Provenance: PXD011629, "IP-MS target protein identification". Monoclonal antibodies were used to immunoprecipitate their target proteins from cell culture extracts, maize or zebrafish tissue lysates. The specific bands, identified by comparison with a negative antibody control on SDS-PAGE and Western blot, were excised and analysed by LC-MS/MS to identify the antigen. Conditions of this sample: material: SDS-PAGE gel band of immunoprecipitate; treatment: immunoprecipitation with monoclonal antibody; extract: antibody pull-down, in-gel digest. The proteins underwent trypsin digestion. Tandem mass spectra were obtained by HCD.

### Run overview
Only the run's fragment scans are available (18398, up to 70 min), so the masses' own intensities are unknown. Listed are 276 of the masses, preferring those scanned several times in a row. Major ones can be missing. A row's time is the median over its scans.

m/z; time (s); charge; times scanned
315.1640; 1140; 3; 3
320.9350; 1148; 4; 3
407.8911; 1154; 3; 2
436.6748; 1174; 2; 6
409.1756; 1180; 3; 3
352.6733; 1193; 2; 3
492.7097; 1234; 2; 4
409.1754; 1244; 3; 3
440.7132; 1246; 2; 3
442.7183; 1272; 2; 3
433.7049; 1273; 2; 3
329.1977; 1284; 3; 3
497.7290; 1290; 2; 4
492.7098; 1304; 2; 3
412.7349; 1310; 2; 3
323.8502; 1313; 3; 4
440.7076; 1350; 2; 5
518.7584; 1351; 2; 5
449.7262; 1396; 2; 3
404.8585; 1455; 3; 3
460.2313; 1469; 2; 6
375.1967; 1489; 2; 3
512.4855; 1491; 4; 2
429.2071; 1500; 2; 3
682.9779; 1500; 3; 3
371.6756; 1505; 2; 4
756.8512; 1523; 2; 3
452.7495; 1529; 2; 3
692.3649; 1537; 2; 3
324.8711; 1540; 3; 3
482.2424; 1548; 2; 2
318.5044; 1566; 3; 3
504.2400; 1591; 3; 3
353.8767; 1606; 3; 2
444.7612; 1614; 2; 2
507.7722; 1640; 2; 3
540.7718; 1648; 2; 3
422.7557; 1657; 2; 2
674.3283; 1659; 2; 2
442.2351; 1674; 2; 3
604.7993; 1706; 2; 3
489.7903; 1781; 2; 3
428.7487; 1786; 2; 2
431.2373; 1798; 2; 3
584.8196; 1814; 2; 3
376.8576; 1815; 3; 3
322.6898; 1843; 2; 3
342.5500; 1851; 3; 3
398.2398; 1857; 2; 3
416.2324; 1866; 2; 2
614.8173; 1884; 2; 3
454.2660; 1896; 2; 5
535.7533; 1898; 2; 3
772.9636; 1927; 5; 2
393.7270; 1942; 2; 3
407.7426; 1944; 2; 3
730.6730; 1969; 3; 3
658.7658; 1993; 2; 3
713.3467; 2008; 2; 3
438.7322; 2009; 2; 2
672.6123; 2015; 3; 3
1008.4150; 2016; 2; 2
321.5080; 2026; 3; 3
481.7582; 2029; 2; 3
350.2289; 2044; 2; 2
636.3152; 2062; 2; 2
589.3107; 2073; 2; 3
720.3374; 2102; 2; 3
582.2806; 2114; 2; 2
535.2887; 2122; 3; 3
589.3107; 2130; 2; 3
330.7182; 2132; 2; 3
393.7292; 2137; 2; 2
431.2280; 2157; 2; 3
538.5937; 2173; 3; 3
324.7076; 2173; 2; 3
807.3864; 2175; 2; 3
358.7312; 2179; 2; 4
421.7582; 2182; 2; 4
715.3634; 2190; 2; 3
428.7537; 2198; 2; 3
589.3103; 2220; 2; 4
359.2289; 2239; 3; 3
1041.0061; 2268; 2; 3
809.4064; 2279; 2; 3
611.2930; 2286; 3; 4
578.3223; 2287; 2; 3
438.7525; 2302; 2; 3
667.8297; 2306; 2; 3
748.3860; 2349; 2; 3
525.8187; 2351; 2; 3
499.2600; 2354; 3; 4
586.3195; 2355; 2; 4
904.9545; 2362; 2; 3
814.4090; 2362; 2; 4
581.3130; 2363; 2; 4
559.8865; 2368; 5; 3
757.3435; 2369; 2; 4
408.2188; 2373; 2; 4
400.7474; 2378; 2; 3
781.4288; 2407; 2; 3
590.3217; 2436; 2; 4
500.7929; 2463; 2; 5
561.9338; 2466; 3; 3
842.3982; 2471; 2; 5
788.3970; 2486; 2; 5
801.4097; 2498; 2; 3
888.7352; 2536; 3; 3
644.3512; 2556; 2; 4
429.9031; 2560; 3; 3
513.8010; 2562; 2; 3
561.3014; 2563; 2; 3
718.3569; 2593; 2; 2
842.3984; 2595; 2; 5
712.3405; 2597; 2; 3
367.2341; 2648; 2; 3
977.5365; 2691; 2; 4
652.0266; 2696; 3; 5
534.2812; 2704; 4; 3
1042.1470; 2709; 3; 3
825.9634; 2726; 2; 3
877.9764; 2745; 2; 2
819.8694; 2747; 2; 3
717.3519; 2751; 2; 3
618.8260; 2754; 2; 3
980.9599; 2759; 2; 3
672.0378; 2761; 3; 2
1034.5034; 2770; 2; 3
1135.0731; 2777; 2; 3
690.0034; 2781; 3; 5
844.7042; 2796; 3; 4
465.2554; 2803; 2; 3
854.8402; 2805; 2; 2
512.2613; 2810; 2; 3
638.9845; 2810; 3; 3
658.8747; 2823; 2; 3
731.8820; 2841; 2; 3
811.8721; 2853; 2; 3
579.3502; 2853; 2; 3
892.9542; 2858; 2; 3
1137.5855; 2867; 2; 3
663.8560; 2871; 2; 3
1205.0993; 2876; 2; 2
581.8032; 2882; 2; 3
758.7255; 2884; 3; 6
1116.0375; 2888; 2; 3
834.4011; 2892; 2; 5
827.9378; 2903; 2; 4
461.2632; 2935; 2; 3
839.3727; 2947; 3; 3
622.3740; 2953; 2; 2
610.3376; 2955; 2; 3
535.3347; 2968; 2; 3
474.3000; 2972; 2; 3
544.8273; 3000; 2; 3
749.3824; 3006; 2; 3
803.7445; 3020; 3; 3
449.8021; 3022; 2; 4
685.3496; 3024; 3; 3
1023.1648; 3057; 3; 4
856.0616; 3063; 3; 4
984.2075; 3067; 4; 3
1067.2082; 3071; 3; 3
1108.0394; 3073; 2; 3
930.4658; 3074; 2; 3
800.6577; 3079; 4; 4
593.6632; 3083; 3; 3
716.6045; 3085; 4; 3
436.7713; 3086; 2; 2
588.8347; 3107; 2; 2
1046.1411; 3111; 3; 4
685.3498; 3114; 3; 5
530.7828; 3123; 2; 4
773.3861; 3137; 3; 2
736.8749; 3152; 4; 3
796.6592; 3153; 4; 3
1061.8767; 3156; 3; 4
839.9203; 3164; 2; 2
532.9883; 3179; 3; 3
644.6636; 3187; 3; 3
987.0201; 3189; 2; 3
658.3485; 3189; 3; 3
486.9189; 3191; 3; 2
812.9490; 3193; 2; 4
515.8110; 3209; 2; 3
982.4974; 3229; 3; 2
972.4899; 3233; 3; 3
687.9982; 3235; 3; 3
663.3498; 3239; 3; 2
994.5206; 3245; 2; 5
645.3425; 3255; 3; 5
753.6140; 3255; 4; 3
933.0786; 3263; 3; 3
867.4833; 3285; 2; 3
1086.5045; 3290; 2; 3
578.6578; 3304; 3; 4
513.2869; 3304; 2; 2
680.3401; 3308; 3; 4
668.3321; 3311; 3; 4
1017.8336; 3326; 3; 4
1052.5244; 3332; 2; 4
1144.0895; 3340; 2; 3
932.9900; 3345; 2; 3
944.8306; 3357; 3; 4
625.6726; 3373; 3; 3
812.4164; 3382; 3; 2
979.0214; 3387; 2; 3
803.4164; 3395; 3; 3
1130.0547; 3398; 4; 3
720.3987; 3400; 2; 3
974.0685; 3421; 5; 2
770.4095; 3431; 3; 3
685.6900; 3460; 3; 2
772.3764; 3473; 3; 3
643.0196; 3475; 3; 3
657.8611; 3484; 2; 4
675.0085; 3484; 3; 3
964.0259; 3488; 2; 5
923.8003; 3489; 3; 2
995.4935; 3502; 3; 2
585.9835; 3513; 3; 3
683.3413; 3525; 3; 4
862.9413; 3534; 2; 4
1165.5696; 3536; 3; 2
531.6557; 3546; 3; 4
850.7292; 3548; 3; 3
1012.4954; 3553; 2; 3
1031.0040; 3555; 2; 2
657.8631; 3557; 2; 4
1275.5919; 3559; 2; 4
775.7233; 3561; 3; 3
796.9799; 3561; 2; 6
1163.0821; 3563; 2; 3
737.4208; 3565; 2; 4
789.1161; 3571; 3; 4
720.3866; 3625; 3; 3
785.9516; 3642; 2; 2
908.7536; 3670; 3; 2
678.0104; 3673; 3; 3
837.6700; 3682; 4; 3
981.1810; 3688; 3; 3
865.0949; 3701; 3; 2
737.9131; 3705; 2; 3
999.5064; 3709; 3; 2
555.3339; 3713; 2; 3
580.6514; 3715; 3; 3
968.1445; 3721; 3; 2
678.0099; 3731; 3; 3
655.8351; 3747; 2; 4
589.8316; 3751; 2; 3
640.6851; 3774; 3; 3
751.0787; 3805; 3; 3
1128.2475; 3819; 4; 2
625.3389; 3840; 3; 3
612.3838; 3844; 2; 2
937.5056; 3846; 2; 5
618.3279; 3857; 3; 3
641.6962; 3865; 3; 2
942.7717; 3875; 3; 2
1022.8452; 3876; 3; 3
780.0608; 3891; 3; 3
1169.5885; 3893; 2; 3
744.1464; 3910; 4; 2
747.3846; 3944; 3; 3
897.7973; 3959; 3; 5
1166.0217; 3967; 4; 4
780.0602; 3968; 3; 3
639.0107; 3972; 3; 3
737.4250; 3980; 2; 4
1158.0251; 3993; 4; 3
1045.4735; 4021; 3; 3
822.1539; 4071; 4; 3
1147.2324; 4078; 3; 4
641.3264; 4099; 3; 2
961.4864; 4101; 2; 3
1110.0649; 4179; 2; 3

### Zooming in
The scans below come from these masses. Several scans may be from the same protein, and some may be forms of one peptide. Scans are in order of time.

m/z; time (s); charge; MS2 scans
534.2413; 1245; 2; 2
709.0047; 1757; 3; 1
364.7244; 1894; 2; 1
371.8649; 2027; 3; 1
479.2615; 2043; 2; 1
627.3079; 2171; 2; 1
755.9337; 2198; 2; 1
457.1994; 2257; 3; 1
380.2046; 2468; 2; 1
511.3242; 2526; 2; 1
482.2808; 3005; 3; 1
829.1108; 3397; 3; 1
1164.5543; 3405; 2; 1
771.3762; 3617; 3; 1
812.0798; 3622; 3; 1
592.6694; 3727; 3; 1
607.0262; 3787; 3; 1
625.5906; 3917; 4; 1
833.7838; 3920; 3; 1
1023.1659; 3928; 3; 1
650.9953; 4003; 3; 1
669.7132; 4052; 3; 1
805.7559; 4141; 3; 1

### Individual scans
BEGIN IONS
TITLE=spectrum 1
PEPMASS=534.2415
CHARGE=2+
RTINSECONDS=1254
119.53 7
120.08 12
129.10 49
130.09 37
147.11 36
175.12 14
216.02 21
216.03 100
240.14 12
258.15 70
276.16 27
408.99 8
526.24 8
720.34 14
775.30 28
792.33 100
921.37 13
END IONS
Peak identities: no assignments
Interpretation: no peptide assigned

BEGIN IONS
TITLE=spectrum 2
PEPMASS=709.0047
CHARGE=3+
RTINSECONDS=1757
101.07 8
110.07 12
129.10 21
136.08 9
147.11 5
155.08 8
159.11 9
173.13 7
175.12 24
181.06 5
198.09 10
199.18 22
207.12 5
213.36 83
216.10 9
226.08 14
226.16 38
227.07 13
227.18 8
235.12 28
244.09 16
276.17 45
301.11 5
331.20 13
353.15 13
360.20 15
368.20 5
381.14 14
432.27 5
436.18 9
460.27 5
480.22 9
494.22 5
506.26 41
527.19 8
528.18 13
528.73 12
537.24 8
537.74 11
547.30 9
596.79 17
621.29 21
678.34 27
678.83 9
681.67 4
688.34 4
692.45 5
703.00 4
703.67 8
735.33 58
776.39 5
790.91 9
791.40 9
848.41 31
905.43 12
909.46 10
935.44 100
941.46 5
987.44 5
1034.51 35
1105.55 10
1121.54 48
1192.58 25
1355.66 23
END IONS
Peak identities: y1 175.12, y2 276.17, y4 506.26, y5 621.29, y6 735.33, y7 848.41, y8 935.44, y9 1034.51, y10 1121.54, y12 1355.66, y14^2+ 790.91, y17^2+ 941.46, b2 244.09, b3 301.11, y17-CH4SO^2+ 909.46, b2-H2O 226.08, b2-NH3 227.07, b4-NH3 381.14, b5-H2O 527.19, b5-NH3 528.18, b9-NH3 987.44, b9-NH3^2+ 494.22, b10-H2O^2+ 537.24, b10-NH3^2+ 537.74, a1 101.07, a2 216.10, parent-H2O^3+ 703.00, internal-GP 155.08, internal-PH-CO 207.12, internal-PK 226.16, internal-PH 235.12, internal-PKPH 460.27, internal-PKPHS 547.30, H immonium 110.07, y14^2+ isotope 791.40
Interpretation: QDGPM[Oxidation]PKPHSVSLNDTETR
Chance of being right: 99%

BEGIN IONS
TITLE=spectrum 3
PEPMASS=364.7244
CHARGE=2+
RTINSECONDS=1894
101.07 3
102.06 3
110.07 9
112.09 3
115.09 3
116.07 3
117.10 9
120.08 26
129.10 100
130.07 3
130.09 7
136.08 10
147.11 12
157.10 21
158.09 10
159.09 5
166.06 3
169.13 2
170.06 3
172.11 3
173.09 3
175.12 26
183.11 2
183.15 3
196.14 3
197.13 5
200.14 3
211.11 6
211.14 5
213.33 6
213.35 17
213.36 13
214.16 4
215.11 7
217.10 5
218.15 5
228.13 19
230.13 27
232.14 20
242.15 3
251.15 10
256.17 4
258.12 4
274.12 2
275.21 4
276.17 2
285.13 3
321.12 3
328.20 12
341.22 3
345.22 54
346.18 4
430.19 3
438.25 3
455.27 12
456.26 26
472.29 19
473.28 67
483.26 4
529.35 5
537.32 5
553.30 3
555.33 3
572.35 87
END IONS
Peak identities: y1 175.12, y3 345.22, y5 473.28, y6 572.35, b2 157.10, b3 256.17, y1-NH3 158.09, y3-NH3 328.20, y5-NH3 456.26, y6-NH3 555.33, a2 129.10, internal-VGA 228.13, internal-AGI 242.15, R-NH3 immonium 112.09
Interpretation: VGVGAGIR
Chance of being right: 80%

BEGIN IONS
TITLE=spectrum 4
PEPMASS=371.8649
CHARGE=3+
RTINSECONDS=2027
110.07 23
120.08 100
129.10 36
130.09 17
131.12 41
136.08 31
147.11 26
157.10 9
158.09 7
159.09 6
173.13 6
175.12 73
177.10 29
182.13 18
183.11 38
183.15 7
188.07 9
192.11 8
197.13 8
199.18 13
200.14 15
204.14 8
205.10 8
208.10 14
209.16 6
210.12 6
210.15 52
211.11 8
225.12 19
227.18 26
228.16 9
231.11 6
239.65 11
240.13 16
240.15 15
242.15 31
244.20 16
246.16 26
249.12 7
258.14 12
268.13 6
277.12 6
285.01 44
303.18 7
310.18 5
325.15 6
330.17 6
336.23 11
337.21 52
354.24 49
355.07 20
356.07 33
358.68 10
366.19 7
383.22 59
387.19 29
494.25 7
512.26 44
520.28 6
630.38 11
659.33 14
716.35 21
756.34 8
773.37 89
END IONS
Peak identities: y1 175.12, y2 246.16, y3 383.22, y3^2+ 192.11, y4 512.26, y5 659.33, y5^2+ 330.17, y6 716.35, y6^2+ 358.68, y7 773.37, y7^2+ 387.19, b2 242.15, y1-NH3 158.09, y4-H2O 494.25, y7-NH3 756.34, b2-NH3 225.12, parent-NH3^3+ 366.19, internal-VG-CO 129.10, internal-VG 157.10, internal-GF-CO 177.10, internal-GF 205.10, internal-FE-CO 249.12, internal-FE 277.12, H immonium 110.07, F immonium 120.08
Interpretation: LQVGGFEHAR
Chance of being right: 99%

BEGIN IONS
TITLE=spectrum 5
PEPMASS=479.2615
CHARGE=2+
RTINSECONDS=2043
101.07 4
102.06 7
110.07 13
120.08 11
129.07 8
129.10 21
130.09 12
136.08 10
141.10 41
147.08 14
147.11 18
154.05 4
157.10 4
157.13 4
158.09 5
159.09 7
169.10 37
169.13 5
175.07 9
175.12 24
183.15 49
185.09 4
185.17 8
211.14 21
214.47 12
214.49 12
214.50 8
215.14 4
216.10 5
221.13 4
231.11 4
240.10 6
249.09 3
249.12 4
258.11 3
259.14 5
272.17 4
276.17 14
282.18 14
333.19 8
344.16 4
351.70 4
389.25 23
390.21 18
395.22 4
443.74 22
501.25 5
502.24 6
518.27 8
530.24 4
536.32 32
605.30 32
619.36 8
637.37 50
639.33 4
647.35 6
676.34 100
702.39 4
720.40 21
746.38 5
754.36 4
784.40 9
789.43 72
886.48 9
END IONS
Peak identities: y1 147.11, y2 333.19, y3 390.21, y4 518.27, y5 605.30, y6 676.34, y7 789.43, y7^2+ 395.22, y8 886.48, y8^2+ 443.74, b2 169.10, b3 282.18, y1-H2O 129.10, y1-NH3 130.09, y4-NH3 501.25, a2 141.10, internal-PL-CO 183.15, internal-PL 211.14, internal-SQ 216.10, internal-ASQG 344.16, Q immonium 101.07, W immonium 159.09
Interpretation: APLASQGWK
Chance of being right: 99%

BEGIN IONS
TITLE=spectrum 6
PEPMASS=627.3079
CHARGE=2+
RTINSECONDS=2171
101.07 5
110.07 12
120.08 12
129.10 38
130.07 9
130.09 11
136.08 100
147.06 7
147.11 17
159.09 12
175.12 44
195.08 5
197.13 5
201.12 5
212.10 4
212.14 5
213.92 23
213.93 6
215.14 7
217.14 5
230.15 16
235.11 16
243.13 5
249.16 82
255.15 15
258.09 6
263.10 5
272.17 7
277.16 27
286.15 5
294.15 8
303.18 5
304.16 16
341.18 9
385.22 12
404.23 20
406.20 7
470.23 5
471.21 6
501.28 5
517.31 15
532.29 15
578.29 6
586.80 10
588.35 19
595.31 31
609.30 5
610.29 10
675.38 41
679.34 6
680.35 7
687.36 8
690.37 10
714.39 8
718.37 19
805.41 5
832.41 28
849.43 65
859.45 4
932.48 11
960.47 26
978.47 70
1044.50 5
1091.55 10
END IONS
Peak identities: y1 147.11, y2 294.15, b3 385.22, b4 532.29, b5 718.37, b6 832.41, b7 960.47, y1-H2O 129.10, y1-NH3 130.09, y2-CH4SO 230.15, a5 690.37, a7 932.48, parent-CH4SO^2+ 595.31, Q immonium 101.07, F immonium 120.08, W immonium 159.09
Interpretation: RVEFWNQM[Oxidation]K
Chance of being right: 99%

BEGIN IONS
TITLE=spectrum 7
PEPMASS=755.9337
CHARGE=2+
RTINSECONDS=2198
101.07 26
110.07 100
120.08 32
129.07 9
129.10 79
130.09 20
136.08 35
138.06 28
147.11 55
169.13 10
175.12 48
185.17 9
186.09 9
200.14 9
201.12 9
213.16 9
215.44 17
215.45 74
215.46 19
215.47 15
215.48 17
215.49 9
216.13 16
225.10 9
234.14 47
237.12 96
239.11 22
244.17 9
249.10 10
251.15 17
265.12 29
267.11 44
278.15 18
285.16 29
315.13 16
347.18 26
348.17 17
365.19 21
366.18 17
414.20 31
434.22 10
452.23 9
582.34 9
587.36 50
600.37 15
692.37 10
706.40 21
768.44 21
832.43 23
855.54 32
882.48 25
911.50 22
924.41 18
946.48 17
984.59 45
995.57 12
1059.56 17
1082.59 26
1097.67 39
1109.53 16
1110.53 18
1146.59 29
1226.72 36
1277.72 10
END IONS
Peak identities: y1 147.11, y2 234.14, y6 600.37, y8 855.54, y9 984.59, y10 1097.67, y11 1226.72, y13^2+ 706.40, b3 285.16, b4 414.20, b8 911.50, b12 1277.72, y1-NH3 130.09, y2-H2O 216.13, a2 129.10, internal-GQE 315.13, Q immonium 101.07
Interpretation: VGQEIEVRPGIVSK
Chance of being right: 85%
Runners-up: VGQELEVRPGIVSK [10%]
Mass alone cannot separate the I and L versions.

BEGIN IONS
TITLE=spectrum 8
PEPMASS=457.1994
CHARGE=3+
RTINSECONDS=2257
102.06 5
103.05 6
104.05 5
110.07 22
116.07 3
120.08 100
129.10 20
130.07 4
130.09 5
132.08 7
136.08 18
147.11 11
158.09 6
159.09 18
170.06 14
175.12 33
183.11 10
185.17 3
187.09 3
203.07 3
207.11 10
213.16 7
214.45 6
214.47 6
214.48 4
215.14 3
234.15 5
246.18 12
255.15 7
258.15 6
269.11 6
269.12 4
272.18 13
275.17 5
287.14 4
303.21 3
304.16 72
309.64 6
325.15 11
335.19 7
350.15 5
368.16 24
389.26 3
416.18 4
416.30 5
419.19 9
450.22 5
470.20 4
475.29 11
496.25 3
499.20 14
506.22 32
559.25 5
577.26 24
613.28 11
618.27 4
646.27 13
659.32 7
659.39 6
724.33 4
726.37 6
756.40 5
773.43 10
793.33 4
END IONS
Peak identities: y1 175.12, y2 304.16, y3 419.19, y4 506.22, y5 577.26, y6 724.33, b3 368.16, b4 499.20, b5 646.27, b6 793.33, y1-NH3 158.09, y2-NH3 287.14, y5-H2O 559.25, b3-H2O 350.15, a5 618.27, internal-SD 203.07, internal-HM 269.11, internal-HMF 416.18, E immonium 102.06, M immonium 104.05, H immonium 110.07, F immonium 120.08
Interpretation: TEHMFFASDER
Chance of being right: 99%

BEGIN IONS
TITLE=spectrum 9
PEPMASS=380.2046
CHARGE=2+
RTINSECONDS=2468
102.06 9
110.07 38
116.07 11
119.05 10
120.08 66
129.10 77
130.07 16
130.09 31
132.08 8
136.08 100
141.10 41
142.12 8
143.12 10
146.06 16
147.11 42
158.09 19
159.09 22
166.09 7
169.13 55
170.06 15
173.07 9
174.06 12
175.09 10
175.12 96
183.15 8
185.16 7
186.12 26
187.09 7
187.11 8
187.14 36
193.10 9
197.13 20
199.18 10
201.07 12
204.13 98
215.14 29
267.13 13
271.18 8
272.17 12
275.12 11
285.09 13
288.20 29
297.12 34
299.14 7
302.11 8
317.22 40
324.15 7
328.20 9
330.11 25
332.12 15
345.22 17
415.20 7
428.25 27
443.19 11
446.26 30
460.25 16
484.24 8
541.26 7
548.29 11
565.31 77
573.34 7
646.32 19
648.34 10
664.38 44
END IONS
Peak identities: no assignments
Interpretation: unidentified

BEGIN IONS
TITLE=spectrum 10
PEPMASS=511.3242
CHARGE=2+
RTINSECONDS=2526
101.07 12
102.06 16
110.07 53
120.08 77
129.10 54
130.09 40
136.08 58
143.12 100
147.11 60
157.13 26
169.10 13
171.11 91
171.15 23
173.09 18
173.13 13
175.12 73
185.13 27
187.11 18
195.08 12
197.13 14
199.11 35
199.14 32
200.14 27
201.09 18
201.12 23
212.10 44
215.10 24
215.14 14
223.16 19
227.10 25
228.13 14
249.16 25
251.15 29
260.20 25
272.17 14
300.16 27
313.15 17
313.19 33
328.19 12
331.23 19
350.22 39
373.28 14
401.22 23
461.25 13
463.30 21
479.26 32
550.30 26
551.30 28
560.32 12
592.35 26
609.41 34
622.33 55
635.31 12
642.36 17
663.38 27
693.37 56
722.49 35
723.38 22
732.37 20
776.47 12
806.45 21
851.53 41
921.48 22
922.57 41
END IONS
Peak identities: y1 147.11, y2 260.20, y3 373.28, y5 609.41, y6 722.49, y7 851.53, y8 922.57, b2 171.11, b3 300.16, y1-H2O 129.10, y1-NH3 130.09, a2 143.12, internal-LVH 350.22, internal-LVHI 463.30, internal-ELVH 479.26, E immonium 102.06, H immonium 110.07
Interpretation: VAELVHILK
Chance of being right: 99%

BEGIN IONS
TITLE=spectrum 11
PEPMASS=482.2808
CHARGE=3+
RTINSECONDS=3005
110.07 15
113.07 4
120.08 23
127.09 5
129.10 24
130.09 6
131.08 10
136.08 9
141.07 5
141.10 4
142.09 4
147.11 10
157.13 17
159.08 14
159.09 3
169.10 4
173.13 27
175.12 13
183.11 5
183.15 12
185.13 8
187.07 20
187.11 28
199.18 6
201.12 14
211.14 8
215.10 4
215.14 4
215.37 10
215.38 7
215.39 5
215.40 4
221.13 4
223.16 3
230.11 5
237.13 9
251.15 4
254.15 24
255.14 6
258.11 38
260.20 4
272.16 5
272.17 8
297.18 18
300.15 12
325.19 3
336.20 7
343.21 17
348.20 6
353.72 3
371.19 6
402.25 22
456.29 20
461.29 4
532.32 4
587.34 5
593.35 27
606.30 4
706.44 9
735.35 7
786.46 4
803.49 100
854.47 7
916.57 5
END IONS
Peak identities: y1 175.12, y2 272.17, y3 343.21, y4 456.29, y5 593.35, y5^2+ 297.18, y6 706.44, y6^2+ 353.72, y7 803.49, y7^2+ 402.25, y8 916.57, b2 159.08, b3 272.16, y2-NH3 255.14, y7-NH3 786.46, b2-H2O 141.07, b3-H2O 254.15, b4-H2O 325.19, a2 131.08, internal-AP-CO 141.10, internal-LA-CO 157.13, internal-AP 169.10, internal-SL-CO 173.13, internal-SL-H2O 183.11, internal-LP-CO 183.15, internal-LA 185.13, internal-AD 187.07, internal-SL 201.12, internal-LP 211.14, internal-LH-CO 223.16, internal-LH 251.15, internal-ADA 258.11, internal-LAD 300.15, internal-PLH 348.20, internal-LADA 371.19, internal-LPLH 461.29, internal-PLHIA 532.32, H immonium 110.07
Interpretation: ASLADALPLHIAPR
Chance of being right: 99%

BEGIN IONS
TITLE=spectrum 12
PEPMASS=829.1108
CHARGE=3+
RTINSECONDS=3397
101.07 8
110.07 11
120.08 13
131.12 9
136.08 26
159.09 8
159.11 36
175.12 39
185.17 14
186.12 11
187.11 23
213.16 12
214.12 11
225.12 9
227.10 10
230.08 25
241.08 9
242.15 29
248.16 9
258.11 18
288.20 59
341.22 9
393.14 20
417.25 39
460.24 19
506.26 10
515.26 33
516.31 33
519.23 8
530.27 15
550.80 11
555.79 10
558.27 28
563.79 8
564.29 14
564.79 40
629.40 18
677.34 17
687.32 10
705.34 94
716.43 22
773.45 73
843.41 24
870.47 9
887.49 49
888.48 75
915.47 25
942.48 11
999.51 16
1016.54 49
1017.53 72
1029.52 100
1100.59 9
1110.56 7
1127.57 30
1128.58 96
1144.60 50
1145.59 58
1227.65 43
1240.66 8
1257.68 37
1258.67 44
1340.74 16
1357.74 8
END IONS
Peak identities: y1 175.12, y2 288.20, y3 417.25, y4 516.31, y5 629.40, y6 716.43, y7 773.45, y8 887.49, y9 1016.54, y10 1144.60, y11 1257.68, b2 187.11, b5 558.27, b6 705.34, b8 915.47, b9 1029.52, b9^2+ 515.26, b10 1128.58, b10^2+ 564.79, b11 1227.65, b12 1340.74, y8-NH3 870.47, y9-NH3 999.51, y10-NH3 1127.57, y10-H2O^2+ 563.79, y10-NH3^2+ 564.29, y11-NH3 1240.66, b6-H2O 687.32, b9-H2O^2+ 506.26, b10-H2O^2+ 555.79, a2 159.11, a5 530.27, a6 677.34, a10 1100.59, internal-VI-CO 185.17, internal-NV-CO 186.12, internal-VI 213.16, internal-NV 214.12, internal-IQ 242.15, internal-QE 258.11, internal-VIQ 341.22, internal-YAHF 519.23, Q immonium 101.07, H immonium 110.07, F immonium 120.08, Y immonium 136.08, y11 isotope 1258.67
Interpretation: SVYAHFPINVVIQENGSLVEIR selected as M+1
Chance of being right: 85%

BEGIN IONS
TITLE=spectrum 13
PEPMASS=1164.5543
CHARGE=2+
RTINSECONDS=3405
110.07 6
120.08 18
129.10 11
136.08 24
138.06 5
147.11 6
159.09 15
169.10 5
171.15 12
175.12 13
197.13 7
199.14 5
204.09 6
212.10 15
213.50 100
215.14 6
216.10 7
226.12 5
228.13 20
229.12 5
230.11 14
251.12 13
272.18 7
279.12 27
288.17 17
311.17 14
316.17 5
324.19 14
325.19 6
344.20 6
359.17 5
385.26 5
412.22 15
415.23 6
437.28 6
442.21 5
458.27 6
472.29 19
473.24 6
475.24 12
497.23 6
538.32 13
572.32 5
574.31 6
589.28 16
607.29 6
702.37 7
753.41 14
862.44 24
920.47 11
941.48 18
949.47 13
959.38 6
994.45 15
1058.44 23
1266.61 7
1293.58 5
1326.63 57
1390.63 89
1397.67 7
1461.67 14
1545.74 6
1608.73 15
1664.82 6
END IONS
Peak identities: y1 147.11, y11 1293.58, y12 1390.63, y13 1461.67, y14 1608.73, b2 279.12, b5 607.29, y1-H2O 129.10, y2-NH3 316.17, y3-NH3 415.23, y12-CH4SO 1326.63, y13-CH4SO 1397.67, b5-H2O 589.28, b6-H2O 702.37, b8-H2O 920.47, a2 251.12, internal-MVQ 359.17, F immonium 120.08, W immonium 159.09
Interpretation: FMVQTIFAPPNTSDM[Oxidation]EAVWK
Chance of being right: 90%

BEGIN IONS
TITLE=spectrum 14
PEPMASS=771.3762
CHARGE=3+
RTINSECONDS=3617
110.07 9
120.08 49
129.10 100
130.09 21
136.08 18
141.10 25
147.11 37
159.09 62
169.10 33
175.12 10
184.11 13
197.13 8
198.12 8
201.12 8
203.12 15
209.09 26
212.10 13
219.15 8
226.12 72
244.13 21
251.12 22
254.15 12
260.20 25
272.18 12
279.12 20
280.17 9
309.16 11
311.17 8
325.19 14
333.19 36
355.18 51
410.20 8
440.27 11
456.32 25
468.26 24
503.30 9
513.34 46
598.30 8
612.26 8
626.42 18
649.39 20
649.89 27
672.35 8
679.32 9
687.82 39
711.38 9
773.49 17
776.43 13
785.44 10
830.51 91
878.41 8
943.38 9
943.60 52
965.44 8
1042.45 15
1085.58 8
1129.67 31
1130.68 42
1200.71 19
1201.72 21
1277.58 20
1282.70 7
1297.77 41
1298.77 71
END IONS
Against scan 13, the neutral mass is about 15.99 Da lighter. The peaks in common include that scan's b2 and y1. Shifted by that mass: scan 13's y11 to 1277.58.
Peak identities: y1 147.11, y2 333.19, y4 503.30, y7 878.41, y8 965.44, y11 1277.58, y12^2+ 687.82, b2 279.12, y1-H2O 129.10, y1-NH3 130.09, a2 251.12, internal-PPN 309.16, internal-PPNT 410.20, internal-PPNTSD 612.26, F immonium 120.08, W immonium 159.09
Interpretation: FMVQTIFAPPNTSDMEAVWK
Chance of being right: 90%

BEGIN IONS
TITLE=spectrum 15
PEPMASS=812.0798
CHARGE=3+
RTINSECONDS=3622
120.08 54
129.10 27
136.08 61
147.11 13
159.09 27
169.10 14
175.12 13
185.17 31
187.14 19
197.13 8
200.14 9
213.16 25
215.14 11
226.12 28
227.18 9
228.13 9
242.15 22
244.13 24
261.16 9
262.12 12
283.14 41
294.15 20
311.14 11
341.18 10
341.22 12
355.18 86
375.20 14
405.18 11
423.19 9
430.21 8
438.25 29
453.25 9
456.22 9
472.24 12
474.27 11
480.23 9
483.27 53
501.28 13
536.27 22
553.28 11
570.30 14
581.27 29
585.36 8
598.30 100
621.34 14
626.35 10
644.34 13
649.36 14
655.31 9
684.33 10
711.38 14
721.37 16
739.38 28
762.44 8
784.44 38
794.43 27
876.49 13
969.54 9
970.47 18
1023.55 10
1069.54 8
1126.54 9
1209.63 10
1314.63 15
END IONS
Peak identities: y1 147.11, y2 294.15, y3 423.19, y4 536.27, y5 649.36, y6 762.44, y7 876.49, y8 1023.55, y10 1209.63, b2 213.16, b5 472.24, b11 1126.54, y1-H2O 129.10, y3-H2O 405.18, y5-CH4SO 585.36, a2 185.17, internal-NLL 341.22, internal-FNL 375.20, internal-PQNL 453.25, internal-PQNLSD 655.31, F immonium 120.08
Interpretation: VLSGDPQNLSDVDAFNLLLEM[Oxidation]K
Chance of being right: 99%

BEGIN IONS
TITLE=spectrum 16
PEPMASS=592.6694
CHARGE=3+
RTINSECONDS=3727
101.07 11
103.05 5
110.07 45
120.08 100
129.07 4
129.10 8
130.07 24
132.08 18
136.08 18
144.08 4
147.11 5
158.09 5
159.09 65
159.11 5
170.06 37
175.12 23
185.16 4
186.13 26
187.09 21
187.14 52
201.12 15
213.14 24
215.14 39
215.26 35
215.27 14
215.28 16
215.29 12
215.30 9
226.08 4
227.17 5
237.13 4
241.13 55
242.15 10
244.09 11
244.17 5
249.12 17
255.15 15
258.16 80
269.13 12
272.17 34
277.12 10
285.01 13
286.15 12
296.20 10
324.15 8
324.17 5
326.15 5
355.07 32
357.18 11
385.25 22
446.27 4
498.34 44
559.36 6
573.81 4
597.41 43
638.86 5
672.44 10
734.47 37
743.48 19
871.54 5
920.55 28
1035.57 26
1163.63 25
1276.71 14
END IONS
Peak identities: y1 175.12, y2 272.17, y3 385.25, y4 498.34, y5 597.41, y6 734.47, y7 920.55, y8 1035.57, y9 1163.63, y10 1276.71, y10^2+ 638.86, b2 286.15, y1-NH3 158.09, y2-NH3 255.15, y9-NH3^2+ 573.81, a2 258.16, internal-TL-CO 187.14, internal-VT 201.12, internal-TL 215.14, internal-LL 227.17, internal-HV 237.13, internal-LQ 242.15, internal-QD 244.09, internal-WH 324.15, internal-LQD 357.18, Q immonium 101.07, H immonium 110.07, W immonium 159.09
Interpretation: WVTLLQDWHVILPR
Chance of being right: 99%

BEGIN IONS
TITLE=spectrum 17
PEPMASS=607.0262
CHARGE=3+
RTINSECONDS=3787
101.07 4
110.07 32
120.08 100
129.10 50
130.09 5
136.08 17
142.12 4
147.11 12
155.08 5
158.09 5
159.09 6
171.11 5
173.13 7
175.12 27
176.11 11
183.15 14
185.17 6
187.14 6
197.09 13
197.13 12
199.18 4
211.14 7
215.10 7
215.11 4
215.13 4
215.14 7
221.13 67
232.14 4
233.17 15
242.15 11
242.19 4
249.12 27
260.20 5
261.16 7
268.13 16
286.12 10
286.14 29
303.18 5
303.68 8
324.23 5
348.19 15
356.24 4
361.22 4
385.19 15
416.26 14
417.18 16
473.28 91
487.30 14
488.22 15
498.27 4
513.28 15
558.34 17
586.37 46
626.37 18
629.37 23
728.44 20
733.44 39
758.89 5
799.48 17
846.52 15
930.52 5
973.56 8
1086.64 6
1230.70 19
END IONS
Peak identities: y1 175.12, y2 232.14, y4 416.26, y5 473.28, y6 586.37, y7 733.44, y8 846.52, y12 1230.70, b2 249.12, b3 348.19, b9 973.56, b10 1086.64, y1-NH3 158.09, y2-NH3 215.11, a2 221.13, internal-PG 155.08, internal-LG 171.11, internal-LF-CO 233.17, internal-LGA 242.15, internal-LK 242.19, internal-LF 261.16, internal-PGM 286.12, internal-PGMV 385.19, internal-PGMVL 498.27, F immonium 120.08
Interpretation: TFVLKPGMVLFLGAIGR
Chance of being right: 99%

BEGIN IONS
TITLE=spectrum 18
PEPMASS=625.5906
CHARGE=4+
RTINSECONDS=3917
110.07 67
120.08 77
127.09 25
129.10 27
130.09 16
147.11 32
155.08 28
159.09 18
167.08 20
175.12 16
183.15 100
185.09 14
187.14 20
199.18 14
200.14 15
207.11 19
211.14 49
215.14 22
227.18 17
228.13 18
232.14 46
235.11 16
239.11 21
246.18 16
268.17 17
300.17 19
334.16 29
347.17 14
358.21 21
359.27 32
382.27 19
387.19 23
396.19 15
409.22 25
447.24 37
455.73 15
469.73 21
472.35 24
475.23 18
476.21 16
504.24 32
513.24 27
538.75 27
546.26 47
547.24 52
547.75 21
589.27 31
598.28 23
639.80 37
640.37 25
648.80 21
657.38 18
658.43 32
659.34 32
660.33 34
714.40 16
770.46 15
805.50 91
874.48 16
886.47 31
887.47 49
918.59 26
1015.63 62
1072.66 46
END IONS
Peak identities: y1 147.11, y2 246.18, y3 359.27, y4 472.35, y5 658.43, y6 805.50, y7 918.59, y8 1015.63, y9 1072.66, b2 239.11, b4 409.22, b8^2+ 396.19, b9^2+ 469.73, b10^2+ 513.24, y1-H2O 129.10, y1-NH3 130.09, b8-H2O^2+ 387.19, b10-H2O^2+ 504.24, b11-H2O^2+ 547.75, b12-H2O^2+ 598.28, b13-H2O^2+ 648.80, internal-GP-CO 127.09, internal-GP 155.08, internal-PI-CO 183.15, internal-TL-CO 187.14, internal-LL-CO 199.18, internal-PI 211.14, internal-TL 215.14, internal-LL 227.18, internal-LGP 268.17, internal-WL 300.17, internal-FW 334.16, internal-PIF 358.21, internal-IFW 447.24, internal-PIFWL 657.38, internal-PIFWLL 770.46, H immonium 110.07, F immonium 120.08, W immonium 159.09
Interpretation: HTGIHGSTFSSTTLGPIFWLLVK
Chance of being right: 99%
Another precursor seems to contribute: FSPLTTNLINLLAENGR (3+, m/z 625.01): y1 175.12, y2 232.14, b2 235.11, y4 475.23, y5 546.26, y6 659.34, y8 886.47

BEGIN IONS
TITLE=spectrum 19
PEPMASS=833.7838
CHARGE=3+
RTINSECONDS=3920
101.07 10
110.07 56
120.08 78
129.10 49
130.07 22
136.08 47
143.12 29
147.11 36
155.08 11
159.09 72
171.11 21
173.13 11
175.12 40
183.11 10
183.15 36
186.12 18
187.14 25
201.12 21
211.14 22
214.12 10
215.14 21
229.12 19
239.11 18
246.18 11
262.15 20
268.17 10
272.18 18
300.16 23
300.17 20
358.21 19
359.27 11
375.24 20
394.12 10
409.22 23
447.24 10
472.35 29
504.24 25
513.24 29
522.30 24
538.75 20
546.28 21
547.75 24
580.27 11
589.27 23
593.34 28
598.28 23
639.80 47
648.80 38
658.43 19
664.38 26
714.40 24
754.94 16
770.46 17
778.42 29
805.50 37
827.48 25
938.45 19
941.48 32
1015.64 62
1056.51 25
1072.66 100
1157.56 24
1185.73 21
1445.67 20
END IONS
The same neutral mass as scan 18, at another charge and at about the same time. The peaks in common include scan 18's y1, y2, y3, y4, y5, y6, y8 and y9.
Peak identities: y1 147.11, y2 246.18, y3 359.27, y4 472.35, y5 658.43, y6 805.50, y8 1015.64, y9 1072.66, y10 1185.73, b2 239.11, b4 409.22, b5 546.28, b9 938.45, b10^2+ 513.24, y1-H2O 129.10, b10-H2O^2+ 504.24, b11-H2O^2+ 547.75, b12-H2O^2+ 598.28, b13-H2O^2+ 648.80, internal-GI-CO 143.12, internal-GP 155.08, internal-GI 171.11, internal-PI-CO 183.15, internal-TL-CO 187.14, internal-PI 211.14, internal-TL 215.14, internal-LGP 268.17, internal-WL-CO 272.18, internal-WL 300.17, internal-PIF 358.21, internal-IFW 447.24, internal-PIFWLL 770.46, H immonium 110.07, F immonium 120.08, W immonium 159.09
Interpretation: HTGIHGSTFSSTTLGPIFWLLVK
Chance of being right: 99%

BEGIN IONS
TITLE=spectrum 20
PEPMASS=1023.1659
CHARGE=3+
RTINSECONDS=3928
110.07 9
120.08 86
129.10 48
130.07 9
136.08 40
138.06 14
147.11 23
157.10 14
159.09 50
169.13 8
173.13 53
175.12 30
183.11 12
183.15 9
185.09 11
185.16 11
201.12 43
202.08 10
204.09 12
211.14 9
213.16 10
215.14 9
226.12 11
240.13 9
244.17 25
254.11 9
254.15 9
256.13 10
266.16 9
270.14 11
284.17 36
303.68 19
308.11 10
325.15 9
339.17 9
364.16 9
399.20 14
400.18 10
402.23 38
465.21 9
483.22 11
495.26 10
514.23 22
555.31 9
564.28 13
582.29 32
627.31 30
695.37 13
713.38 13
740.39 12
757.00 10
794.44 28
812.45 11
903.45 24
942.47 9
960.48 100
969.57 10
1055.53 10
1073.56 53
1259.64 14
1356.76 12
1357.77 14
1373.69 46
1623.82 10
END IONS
Peak identities: y1 147.11, y2 284.17, y3 399.20, y4 514.23, y5 627.31, y6 740.39, y7 903.45, y8 960.48, y9 1073.56, y10 1259.64, y11 1373.69, b3 256.13, b5 400.18, b8 713.38, b9 812.45, y1-H2O 129.10, y2-H2O 266.16, y8-H2O 942.47, b4-H2O 325.15, b6-H2O 483.22, b7-H2O 582.29, b8-H2O 695.37, b9-H2O 794.44, internal-PS-CO 157.10, internal-TV-CO 173.13, internal-TV-H2O 183.11, internal-PS 185.09, internal-VL-CO 185.16, internal-TV 201.12, internal-NS 202.08, internal-VL 213.16, internal-FC[Carbamidomethyl] 308.11, internal-PSGTVL 555.31, H immonium 110.07, F immonium 120.08, Y immonium 136.08, W immonium 159.09
Interpretation: TGPSGTVLVFC[Carbamidomethyl]NSSSTVNWLGYILDDHK
Chance of being right: 99%

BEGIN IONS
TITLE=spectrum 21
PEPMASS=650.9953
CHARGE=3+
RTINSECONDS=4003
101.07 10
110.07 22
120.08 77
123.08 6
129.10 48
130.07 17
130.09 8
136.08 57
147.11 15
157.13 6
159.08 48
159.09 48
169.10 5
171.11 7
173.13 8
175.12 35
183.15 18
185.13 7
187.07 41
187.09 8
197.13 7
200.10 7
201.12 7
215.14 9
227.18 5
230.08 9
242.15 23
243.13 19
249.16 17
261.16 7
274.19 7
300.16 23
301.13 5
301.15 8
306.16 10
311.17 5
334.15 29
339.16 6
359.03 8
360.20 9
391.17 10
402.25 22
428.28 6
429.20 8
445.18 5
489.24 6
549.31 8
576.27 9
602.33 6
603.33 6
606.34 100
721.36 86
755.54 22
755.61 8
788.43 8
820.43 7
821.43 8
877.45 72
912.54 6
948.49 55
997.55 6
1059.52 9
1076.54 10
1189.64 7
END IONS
Peak identities: y1 175.12, y2 274.19, y3 402.25, y4 549.31, y5 606.34, y6 721.36, y7 820.43, y8 877.45, y9 948.49, y10 1076.54, y11 1189.64, b2 187.07, b3 300.16, b4 429.20, b5 576.27, y10-NH3 1059.52, a2 159.08, internal-AL-CO 157.13, internal-AL 185.13, internal-QA 200.10, internal-LE-CO 215.14, internal-LQ 242.15, internal-LE 243.13, internal-FW-CO 306.16, internal-FW 334.15, Q immonium 101.07, F immonium 120.08, W immonium 159.09
Interpretation: DALEFWLQAGVDGFQVR
Chance of being right: 99%

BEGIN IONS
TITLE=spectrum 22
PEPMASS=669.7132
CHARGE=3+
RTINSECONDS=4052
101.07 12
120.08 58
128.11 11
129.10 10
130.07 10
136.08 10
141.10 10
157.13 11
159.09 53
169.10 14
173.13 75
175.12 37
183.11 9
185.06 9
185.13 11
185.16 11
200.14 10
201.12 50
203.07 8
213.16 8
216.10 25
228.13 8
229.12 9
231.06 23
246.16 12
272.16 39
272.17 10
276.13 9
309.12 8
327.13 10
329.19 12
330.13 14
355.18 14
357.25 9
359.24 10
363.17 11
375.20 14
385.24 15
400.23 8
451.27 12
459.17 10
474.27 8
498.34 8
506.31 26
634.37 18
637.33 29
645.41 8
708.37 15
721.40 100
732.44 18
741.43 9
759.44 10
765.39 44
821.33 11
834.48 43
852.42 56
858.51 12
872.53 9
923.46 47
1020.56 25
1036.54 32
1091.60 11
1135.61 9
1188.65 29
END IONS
Peak identities: y1 175.12, y3 451.27, y5 637.33, y6 708.37, y7 765.39, y8 852.42, y9 923.46, y10 1036.54, y11 1135.61, b2 201.12, b3 272.16, b4 385.24, b8 759.44, b9 872.53, b2-H2O 183.11, b8-H2O 741.43, a2 173.13, a4 357.25, internal-AI-CO 157.13, internal-AI 185.13, internal-LV-CO 185.16, internal-LV 213.16, internal-ASG 216.10, internal-IGG 228.13, internal-IGGF 375.20, F immonium 120.08, Y immonium 136.08
Interpretation: TVAIIGGFLVLASGAGELYR
Chance of being right: 99%

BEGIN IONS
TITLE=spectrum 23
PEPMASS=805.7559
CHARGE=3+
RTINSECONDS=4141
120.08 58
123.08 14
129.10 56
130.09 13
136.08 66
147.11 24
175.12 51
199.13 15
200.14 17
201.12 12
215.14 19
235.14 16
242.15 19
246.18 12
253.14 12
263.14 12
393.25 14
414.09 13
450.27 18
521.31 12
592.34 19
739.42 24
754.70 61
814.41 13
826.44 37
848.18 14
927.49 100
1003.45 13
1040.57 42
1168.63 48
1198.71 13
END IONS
Peak identities: y1 147.11, y2 246.18, y3 393.25, y4 450.27, y5 521.31, y6 592.34, y7 739.42, y8 826.44, y9 927.49, y10 1040.57, y12 1168.63, b2 263.14, y1-H2O 129.10, y1-NH3 130.09, b11-H2O 1003.45, a2 235.14, internal-TL 215.14, internal-LGA 242.15, F immonium 120.08, Y immonium 136.08
Interpretation: VYNGAADAASTLLGAITSFAAGFVK
Chance of being right: 99%

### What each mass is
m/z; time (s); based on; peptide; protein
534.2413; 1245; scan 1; no label; -
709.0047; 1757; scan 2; QDGPM[Oxidation]PKPHSVSLNDTETR; VAPA
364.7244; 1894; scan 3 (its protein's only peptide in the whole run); VGVGAGIR (uncertain); Uncharacterized protein (A0A3L6E210), if the peptide is right (rests on one peptide)
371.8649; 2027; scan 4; LQVGGFEHAR; SLC25A19
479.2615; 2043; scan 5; APLASQGWK; DDX28
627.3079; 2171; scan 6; RVEFWNQM[Oxidation]K; TMEM101
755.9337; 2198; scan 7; VGQEIEVRPGIVSK; EIF2S3
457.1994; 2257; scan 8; TEHMFFASDER; PPDK1 (or a close relative)
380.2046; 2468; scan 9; no label; -
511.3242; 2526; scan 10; VAELVHILK; DDX28
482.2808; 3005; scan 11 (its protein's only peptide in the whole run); ASLADALPLHIAPR; ZNRF1 (rests on one peptide)
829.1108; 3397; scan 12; SVYAHFPINVVIQENGSLVEIR selected as M+1; RPL9
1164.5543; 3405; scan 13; FMVQTIFAPPNTSDM[Oxidation]EAVWK; VAPA
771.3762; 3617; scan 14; FMVQTIFAPPNTSDMEAVWK; VAPA
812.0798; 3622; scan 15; VLSGDPQNLSDVDAFNLLLEM[Oxidation]K; TRABD
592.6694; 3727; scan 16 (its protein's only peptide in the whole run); WVTLLQDWHVILPR; PEDS1 (or a close relative) (rests on one peptide)
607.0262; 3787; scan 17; TFVLKPGMVLFLGAIGR; NOA1
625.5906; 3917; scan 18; HTGIHGSTFSSTTLGPIFWLLVK; RDH13
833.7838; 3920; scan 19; HTGIHGSTFSSTTLGPIFWLLVK; RDH13
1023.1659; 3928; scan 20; TGPSGTVLVFC[Carbamidomethyl]NSSSTVNWLGYILDDHK; DDX28
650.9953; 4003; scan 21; DALEFWLQAGVDGFQVR; SLC3A2
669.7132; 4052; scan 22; TVAIIGGFLVLASGAGELYR; TMEM101
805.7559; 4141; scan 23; VYNGAADAASTLLGAITSFAAGFVK; SLC19A1

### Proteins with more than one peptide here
- Scans 2, 13 and 14: 2 peptides of Vesicle-associated membrane protein-associated protein A (VAPA, Q9P0L0, Homo sapiens). These scans cover residues 95-114 and 155-173 of its 249 residues.
- Scans 5, 10 and 20: 3 peptides of Probable ATP-dependent RNA helicase DDX28 (DDX28, Q9NUL7, Homo sapiens). These scans cover residues 90-98, 378-386 and 394-421 of its 540 residues.
- Scans 6 and 22: 2 peptides of Transmembrane protein 101 (TMEM101, Q96IK0, Homo sapiens). These scans cover residues 113-132 and 230-238 of its 257 residues.